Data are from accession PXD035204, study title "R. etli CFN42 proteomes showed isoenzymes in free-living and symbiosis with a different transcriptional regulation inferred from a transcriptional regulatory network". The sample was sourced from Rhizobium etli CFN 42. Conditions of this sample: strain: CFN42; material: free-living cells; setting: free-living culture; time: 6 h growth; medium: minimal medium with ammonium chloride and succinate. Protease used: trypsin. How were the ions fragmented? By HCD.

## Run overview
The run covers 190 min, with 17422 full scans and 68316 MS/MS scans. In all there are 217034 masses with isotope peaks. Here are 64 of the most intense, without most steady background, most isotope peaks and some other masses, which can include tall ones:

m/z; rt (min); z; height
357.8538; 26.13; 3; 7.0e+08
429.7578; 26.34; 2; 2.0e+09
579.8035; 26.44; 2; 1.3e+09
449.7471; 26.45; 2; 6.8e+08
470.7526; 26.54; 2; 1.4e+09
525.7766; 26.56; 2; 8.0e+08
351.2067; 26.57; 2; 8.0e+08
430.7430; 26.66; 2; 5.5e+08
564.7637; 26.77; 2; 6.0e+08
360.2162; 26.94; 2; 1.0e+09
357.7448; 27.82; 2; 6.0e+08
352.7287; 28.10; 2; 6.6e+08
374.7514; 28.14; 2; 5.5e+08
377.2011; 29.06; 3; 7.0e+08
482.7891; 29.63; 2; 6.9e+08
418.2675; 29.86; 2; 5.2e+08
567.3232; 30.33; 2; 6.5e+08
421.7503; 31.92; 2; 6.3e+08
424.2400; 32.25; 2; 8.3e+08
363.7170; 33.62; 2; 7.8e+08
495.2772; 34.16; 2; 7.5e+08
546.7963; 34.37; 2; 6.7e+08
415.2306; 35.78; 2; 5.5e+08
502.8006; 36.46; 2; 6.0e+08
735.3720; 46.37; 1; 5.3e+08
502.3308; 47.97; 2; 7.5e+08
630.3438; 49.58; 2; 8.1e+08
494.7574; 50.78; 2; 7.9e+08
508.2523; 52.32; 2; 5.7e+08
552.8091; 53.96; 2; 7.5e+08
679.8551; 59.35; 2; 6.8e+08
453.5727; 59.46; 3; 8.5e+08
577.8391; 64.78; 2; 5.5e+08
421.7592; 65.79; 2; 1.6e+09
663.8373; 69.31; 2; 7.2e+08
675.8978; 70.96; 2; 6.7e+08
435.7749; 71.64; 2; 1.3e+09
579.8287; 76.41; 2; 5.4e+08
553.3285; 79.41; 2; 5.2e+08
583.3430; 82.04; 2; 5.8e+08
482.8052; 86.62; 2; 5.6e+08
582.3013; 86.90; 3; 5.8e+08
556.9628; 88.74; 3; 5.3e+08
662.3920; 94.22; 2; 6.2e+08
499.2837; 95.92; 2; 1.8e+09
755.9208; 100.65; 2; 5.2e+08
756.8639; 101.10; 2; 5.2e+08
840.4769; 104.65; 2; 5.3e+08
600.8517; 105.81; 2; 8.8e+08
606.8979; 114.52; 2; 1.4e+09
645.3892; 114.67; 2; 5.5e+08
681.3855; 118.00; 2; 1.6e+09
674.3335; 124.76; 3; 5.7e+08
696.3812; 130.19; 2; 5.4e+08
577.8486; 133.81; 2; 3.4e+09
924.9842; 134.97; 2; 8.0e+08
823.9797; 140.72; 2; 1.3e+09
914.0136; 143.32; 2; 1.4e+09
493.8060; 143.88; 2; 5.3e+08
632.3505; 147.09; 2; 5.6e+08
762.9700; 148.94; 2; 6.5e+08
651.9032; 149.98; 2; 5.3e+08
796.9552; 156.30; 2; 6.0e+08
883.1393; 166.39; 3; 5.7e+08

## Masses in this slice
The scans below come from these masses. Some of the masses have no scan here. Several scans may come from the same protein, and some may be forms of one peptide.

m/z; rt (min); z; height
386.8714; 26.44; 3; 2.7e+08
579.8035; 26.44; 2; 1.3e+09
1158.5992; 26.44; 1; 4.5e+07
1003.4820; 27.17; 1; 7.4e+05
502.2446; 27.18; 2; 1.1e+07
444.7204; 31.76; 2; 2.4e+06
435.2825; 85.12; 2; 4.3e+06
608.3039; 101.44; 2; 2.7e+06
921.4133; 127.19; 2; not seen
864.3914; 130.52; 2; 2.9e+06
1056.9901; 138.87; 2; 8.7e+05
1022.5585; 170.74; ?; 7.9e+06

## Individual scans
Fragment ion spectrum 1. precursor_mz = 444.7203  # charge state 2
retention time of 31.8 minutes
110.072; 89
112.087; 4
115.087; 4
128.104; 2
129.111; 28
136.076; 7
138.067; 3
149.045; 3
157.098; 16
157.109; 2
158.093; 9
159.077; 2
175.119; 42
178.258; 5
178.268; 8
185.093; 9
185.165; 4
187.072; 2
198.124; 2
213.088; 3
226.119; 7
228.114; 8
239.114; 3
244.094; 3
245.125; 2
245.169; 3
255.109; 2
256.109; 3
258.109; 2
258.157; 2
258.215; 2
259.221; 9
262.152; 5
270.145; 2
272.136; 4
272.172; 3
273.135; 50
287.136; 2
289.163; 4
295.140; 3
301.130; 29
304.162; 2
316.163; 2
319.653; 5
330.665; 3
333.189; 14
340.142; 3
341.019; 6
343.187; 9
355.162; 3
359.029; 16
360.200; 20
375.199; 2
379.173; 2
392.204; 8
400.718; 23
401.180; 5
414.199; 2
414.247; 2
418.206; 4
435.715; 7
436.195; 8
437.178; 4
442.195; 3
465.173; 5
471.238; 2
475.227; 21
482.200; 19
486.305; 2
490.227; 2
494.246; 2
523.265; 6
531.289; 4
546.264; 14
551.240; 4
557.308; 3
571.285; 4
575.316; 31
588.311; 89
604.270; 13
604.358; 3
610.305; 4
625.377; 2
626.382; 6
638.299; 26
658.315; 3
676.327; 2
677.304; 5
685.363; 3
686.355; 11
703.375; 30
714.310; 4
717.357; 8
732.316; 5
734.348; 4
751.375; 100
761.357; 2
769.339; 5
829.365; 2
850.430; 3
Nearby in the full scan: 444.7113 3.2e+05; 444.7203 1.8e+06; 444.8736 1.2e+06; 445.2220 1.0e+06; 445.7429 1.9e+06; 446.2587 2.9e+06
Candidate: HYGLNER (very high)
Peak labels: 110.07 [Imm-H] | 112.09 [Imm-R-NH3] | 136.08 [Imm-Y] | 157.11 [y1-H2O] | 158.09 [y1-NH3] | 175.12 [y1] | 244.09 [NE internal] | 273.14 [a2] | 287.14 [y2-NH3] | 301.13 [b2] | 304.16 [y2] | 340.14 [b3-H2O] | 401.18 [y3-NH3] | 414.20 [GLNE internal] | 418.21 [y3] | 435.72 [prec-H2O^2] | 471.24 [b4] | 531.29 [y4] | 571.29 [y5-NH3] | 588.31 [y5] | 734.35 [y6-NH3] | 751.38 [y6]
Apparently also in the isolation window: SPQEIASR/2 at m/z 444.23, with 185.09 [b2] | 262.15 [y2] | 333.19 [y3] | 442.20 [b4] | 575.32 [y5] | 703.38 [y6]

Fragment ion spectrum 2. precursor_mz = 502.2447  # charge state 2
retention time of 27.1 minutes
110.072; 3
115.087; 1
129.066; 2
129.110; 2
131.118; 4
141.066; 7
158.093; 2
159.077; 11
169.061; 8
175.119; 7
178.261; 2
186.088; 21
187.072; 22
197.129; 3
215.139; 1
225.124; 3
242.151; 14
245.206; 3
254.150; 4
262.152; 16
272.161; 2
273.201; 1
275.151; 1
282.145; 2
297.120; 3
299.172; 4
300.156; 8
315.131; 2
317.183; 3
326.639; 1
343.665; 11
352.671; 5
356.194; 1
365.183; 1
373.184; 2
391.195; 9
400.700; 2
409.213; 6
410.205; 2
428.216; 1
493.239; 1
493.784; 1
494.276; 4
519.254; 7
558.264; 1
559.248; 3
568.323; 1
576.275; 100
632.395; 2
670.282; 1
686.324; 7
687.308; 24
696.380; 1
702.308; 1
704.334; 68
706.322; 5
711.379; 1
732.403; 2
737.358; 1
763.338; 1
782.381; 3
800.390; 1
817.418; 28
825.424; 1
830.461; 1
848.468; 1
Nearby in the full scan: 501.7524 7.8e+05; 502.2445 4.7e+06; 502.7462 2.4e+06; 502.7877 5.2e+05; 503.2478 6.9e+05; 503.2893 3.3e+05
Candidate: GQ[Deamidated]IQGQESR (very high)
Peak labels: 158.09 [y1-NH3] | 159.08 [a2] | 169.06 [b2-H2O] | 175.12 [y1] | 186.09 [QG internal] | 187.07 [b2] | 242.15 [IQ internal] | 262.15 [y2] | 272.16 [a3] | 282.15 [b3-H2O] | 297.12 [GQE-H2O internal] | 299.17 [IQG internal] | 300.16 [b3] | 315.13 [GQE internal] | 343.67 [y6-H2O^2] | 352.67 [y6^2] | 373.18 [y3-H2O] | 391.20 [y3] | 400.70 [y7-NH3^2] | 409.21 [y7^2] | 410.21 [b4-H2O] | 428.22 [b4] | 493.24 [prec-H2O^2] | 519.25 [y4] | 558.26 [y5-H2O] | 559.25 [y5-NH3] | 576.28 [y5] | 686.32 [y6-H2O] | 687.31 [y6-NH3] | 704.33 [y6] | 800.39 [y7-NH3] | 817.42 [y7]

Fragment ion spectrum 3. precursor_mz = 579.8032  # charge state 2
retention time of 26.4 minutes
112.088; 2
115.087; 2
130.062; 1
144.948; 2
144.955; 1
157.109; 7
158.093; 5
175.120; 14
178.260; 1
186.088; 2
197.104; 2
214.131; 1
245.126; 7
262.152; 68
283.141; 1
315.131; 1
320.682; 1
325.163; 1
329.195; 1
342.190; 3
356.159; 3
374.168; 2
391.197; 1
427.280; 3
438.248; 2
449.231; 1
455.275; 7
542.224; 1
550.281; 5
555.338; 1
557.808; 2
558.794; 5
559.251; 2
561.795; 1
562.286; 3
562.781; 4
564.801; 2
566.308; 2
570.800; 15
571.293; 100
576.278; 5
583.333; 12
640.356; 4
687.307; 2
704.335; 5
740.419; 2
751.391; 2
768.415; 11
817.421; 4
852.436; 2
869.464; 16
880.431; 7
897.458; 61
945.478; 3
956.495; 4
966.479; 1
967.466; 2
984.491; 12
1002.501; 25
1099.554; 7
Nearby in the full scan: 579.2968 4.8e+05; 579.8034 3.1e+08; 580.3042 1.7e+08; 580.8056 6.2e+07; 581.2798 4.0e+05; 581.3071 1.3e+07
Relative to scan 2, this peptide measures about 155.12 Da heavier. Recurring here: that scan's y1, y2, y3, y5, y6 and y7. Moved by the same mass: that scan's b2 to 342.19 (b3 here), b3 to 455.28 (b4 here), b4 to 583.33 (b5 here).
Candidate: RGQIQGQESR (very high)
Peak labels: 112.09 [Imm-R-NH3] | 157.11 [y1-H2O] | 158.09 [y1-NH3] | 175.12 [y1] | 186.09 [GQ internal] | 197.10 [b2-NH3] | 214.13 [b2] | 245.13 [y2-NH3] | 262.15 [y2] | 315.13 [GQE internal] | 320.68 [b6^2] | 325.16 [b3-NH3] | 342.19 [b3] | 374.17 [y3-NH3] | 391.20 [y3] | 427.28 [a4] | 438.25 [b4-NH3] | 449.23 [b8^2] | 455.28 [b4] | 555.34 [a5] | 559.25 [y5-NH3] | 566.31 [b5-NH3] | 570.80 [prec-H2O^2] | 571.29 [prec-NH3^2] | 576.28 [y5] | 583.33 [b5] | 640.36 [b6] | 687.31 [y6-NH3] | 704.34 [y6] | 740.42 [a7] | 751.39 [b7-NH3] | 768.42 [b7] | 817.42 [y7] | 869.46 [a8] | 880.43 [b8-NH3] | 897.46 [b8] | 945.48 [y8] | 956.50 [a9] | 966.48 [b9-H2O] | 967.47 [b9-NH3] | 984.49 [b9] | 1002.50 [y9]

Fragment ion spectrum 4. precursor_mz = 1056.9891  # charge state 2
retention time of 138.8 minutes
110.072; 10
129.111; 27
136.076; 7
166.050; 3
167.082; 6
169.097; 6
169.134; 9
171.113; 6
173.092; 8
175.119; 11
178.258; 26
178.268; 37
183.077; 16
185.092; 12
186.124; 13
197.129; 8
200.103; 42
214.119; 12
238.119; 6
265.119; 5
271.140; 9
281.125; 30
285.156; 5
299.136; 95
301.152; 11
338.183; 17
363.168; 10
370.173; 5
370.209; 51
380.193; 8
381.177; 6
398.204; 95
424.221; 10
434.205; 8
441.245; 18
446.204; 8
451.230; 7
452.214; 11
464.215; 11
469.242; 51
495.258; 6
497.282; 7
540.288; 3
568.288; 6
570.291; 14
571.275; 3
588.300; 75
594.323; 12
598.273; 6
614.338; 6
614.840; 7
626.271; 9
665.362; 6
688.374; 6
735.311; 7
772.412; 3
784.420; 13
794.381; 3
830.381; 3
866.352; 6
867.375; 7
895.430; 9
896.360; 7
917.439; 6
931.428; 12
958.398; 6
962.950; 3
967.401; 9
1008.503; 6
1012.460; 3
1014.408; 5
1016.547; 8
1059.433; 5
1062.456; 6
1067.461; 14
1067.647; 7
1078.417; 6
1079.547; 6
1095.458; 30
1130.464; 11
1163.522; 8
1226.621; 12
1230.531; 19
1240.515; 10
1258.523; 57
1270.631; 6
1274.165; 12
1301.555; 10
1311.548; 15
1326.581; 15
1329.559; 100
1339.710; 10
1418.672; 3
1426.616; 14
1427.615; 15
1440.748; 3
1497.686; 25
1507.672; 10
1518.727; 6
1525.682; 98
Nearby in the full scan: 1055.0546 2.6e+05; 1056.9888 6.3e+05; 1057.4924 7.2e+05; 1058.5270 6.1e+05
Candidate: AQYTMTFDHYAPVPSNVAT (very high)
Peak labels: 110.07 [Imm-H] | 136.08 [Imm-Y] | 173.09 [y2-H2O] | 183.08 [b2-NH3] | 200.10 [b2] | 281.13 [PSN-H2O internal] | 285.16 [NVA internal] | 299.14 [PSN internal] | 301.15 [SNV internal] | 363.17 [b3] | 398.20 [VPSN internal] | 446.20 [b4-H2O] | 464.22 [b4] | 469.24 [PSNVA internal] | 495.26 [PVPSN internal] | 570.29 [y6-H2O] | 571.28 [y6-NH3] | 588.30 [y6] | 594.32 [PVPSNV internal] | 784.42 [y8] | 958.40 [b8] | 1012.46 [y18-H2O^2] | 1067.46 [a9] | 1095.46 [b9] | 1230.53 [a10] | 1240.52 [b10-H2O] | 1258.52 [b10] | 1311.55 [b11-H2O] | 1329.56 [b11] | 1426.62 [b12] | 1427.62 [b12 13C] | 1497.69 [a13] | 1507.67 [b13-H2O] | 1518.73 [y14] | 1525.68 [b13]

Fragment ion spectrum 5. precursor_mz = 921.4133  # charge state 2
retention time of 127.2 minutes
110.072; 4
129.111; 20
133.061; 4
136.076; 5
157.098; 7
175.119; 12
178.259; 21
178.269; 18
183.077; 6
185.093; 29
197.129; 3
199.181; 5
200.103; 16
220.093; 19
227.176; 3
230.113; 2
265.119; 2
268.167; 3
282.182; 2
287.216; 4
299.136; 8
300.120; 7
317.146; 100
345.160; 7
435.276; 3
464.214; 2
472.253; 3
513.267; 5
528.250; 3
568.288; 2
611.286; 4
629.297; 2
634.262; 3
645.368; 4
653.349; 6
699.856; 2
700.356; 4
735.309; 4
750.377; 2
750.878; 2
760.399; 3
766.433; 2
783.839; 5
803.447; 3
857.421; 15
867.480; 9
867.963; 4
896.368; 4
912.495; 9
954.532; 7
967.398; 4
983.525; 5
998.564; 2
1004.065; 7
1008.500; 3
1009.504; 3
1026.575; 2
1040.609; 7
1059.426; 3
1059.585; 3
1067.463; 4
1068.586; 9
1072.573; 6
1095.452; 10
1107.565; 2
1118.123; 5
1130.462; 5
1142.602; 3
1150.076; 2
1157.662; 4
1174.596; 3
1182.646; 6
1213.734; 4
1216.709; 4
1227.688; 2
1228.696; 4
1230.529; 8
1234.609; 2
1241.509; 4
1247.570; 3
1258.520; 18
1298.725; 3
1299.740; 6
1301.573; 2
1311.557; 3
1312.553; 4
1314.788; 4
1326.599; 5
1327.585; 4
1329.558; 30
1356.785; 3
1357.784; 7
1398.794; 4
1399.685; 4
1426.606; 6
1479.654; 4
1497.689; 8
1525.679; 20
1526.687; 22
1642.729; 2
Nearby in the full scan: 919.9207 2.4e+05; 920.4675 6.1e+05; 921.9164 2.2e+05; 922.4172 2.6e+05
Relative to scan 4, the neutral mass is about 271.15 Da lighter. The peaks in common include scan 4's b2, b4, b9, b10, b11, b12 and b13. Shifted by that mass: scan 4's y6 to 317.15 (y3 here), y8 to 513.27 (y5 here), y14 to 1247.57 (y11 here).
Candidate: AQYTMTFDHYAPVPSN (very high)
Peak labels: 110.07 [Imm-H] | 133.06 [y1] | 136.08 [Imm-Y] | 157.10 [PS-CO internal] | 183.08 [b2-NH3] | 185.09 [PS internal] | 197.13 [PV internal] | 200.10 [b2] | 220.09 [y2] | 265.12 [YT internal] | 268.17 [APV internal] | 299.14 [y3-H2O] | 300.12 [y3-NH3] | 317.15 [y3] | 464.21 [b4] | 513.27 [y5] | 1067.46 [a9] | 1095.45 [b9] | 1230.53 [a10] | 1247.57 [y11] | 1258.52 [b10] | 1311.56 [b11-H2O] | 1312.55 [b11-H2O 13C] | 1329.56 [b11] | 1426.61 [b12] | 1479.65 [y13] | 1497.69 [a13] | 1525.68 [b13] | 1526.69 [b13 13C] | 1642.73 [y14]

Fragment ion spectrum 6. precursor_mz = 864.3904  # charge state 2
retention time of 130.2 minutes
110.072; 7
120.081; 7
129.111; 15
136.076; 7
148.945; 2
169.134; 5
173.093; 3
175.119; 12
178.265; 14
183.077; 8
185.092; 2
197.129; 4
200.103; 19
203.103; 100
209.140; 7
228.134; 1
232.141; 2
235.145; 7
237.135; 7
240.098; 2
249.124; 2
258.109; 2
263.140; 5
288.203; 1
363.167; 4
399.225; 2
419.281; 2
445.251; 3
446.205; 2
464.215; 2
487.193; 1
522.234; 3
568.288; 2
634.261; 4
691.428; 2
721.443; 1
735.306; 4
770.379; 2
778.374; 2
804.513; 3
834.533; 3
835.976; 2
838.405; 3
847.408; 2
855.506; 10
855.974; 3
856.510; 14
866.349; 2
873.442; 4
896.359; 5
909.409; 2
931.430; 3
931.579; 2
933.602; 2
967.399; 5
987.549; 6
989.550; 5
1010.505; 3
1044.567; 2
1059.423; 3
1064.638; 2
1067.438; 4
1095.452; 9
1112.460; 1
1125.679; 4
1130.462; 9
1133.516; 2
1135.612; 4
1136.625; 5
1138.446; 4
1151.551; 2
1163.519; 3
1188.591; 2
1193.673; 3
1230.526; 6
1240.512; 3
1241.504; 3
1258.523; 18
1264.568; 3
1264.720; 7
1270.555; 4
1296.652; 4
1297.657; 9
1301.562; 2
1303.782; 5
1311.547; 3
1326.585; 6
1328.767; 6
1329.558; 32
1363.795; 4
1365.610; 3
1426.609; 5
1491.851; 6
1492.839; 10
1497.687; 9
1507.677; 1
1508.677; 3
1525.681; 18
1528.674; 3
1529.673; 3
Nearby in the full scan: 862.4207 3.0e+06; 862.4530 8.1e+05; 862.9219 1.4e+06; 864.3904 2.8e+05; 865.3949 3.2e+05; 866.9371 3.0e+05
Compared with scan 5, the neutral mass is about 114.05 Da lighter. Recurring here: that scan's b2, b4, b9, b10, b11, b12 and b13. Moved by the same mass: that scan's y3 to 203.10 (y2 here), y5 to 399.23 (y4 here), y13 to 1365.61 (y12 here), y14 to 1528.67 (y13 here).
Candidate: AQYTMTFDHYAPVPS (very high)
Peak labels: 110.07 [Imm-H] | 120.08 [Imm-F] | 136.08 [Imm-Y] | 169.13 [PV-CO internal] | 183.08 [b2-NH3] | 185.09 [y2-H2O] | 197.13 [PV internal] | 200.10 [b2] | 203.10 [y2] | 249.12 [TF internal] | 363.17 [b3] | 399.23 [y4] | 446.21 [b4-H2O] | 464.22 [b4] | 487.19 [DHYA internal] | 770.38 [y7] | 1095.45 [b9] | 1230.53 [a10] | 1240.51 [b10-H2O] | 1241.50 [b10-NH3] | 1258.52 [b10] | 1264.57 [y11] | 1301.56 [a11] | 1311.55 [b11-H2O] | 1329.56 [b11] | 1365.61 [y12] | 1426.61 [b12] | 1497.69 [a13] | 1507.68 [b13-H2O] | 1525.68 [b13] | 1528.67 [y13] | 1529.67 [y13 13C]

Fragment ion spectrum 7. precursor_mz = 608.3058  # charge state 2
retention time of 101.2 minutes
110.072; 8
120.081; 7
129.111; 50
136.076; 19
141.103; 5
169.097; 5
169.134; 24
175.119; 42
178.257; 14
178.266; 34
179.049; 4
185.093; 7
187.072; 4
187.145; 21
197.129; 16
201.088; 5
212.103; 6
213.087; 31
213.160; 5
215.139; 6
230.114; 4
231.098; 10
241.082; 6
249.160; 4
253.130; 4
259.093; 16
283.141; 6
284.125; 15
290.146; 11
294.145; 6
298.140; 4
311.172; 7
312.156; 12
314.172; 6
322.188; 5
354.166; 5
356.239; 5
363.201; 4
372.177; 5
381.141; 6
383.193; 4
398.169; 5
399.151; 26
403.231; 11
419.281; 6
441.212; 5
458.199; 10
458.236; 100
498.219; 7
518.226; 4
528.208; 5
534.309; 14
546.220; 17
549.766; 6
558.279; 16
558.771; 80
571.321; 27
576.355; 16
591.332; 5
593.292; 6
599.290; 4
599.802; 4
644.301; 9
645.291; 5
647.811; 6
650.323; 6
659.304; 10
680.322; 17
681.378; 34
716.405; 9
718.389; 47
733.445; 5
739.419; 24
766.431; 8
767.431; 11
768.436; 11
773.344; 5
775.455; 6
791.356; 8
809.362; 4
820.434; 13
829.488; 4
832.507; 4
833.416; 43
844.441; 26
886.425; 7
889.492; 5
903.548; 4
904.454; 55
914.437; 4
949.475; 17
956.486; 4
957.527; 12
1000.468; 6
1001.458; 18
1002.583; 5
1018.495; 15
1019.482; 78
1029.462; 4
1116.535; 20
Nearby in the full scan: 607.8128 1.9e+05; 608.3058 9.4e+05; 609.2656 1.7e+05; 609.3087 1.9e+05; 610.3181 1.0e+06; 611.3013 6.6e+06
Candidate: unidentified

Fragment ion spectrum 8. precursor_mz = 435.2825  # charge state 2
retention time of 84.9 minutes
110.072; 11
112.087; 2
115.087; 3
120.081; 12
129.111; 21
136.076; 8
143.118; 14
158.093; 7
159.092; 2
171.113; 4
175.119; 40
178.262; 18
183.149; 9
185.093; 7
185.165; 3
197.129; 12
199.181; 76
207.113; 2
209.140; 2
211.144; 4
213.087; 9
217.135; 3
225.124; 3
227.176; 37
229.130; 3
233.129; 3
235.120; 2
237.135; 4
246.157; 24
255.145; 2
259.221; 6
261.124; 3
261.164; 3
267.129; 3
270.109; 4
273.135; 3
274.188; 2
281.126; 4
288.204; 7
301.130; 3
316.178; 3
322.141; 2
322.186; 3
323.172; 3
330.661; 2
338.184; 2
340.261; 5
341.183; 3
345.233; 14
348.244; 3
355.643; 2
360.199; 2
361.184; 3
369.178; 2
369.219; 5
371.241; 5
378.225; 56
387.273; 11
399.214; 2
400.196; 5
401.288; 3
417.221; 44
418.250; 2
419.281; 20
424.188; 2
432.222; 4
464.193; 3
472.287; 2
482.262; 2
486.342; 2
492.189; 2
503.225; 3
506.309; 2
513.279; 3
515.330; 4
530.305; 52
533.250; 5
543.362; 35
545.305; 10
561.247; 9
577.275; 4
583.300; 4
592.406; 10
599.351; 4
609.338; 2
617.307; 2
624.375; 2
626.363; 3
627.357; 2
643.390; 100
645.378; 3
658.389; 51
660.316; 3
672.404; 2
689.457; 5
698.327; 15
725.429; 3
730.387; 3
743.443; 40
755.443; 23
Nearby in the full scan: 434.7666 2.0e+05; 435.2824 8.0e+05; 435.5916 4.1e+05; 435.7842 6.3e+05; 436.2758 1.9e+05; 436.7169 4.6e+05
Candidate: LIIIGNAR (very high)
Peak labels: 112.09 [Imm-R-NH3] | 158.09 [y1-NH3] | 175.12 [y1] | 199.18 [a2] | 227.18 [b2] | 229.13 [y2-NH3] | 246.16 [y2] | 340.26 [b3] | 360.20 [y3] | 399.21 [y4-H2O] | 400.20 [y4-NH3] | 417.22 [y4] | 513.28 [y5-NH3] | 530.31 [y5] | 626.36 [y6-NH3] | 643.39 [y6]

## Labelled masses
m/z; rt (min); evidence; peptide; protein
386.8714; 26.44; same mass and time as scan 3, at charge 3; RGQIQGQESR; fusA
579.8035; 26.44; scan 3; RGQIQGQESR; fusA
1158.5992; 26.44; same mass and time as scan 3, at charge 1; RGQIQGQESR; fusA
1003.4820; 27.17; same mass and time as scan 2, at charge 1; GQ[Deamidated]IQGQESR; fusA
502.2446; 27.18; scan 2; GQ[Deamidated]IQGQESR; fusA
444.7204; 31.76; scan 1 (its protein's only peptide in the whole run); HYGLNER; Hypothetical conserved protein (Q2KBG3) (rests on one peptide)
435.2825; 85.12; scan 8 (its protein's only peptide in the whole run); LIIIGNAR; motA (rests on one peptide)
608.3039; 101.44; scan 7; unknown; -
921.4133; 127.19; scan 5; AQYTMTFDHYAPVPSN; fusA
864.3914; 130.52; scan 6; AQYTMTFDHYAPVPS; fusA
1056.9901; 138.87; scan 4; AQYTMTFDHYAPVPSNVAT; fusA
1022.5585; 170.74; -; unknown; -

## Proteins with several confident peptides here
- Scans 2, 3, 4, 5 and 6: 5 peptides of Elongation factor G (fusA, Q2K9L9). These scans cover residues 632-641 and 671-689 of its 699 residues.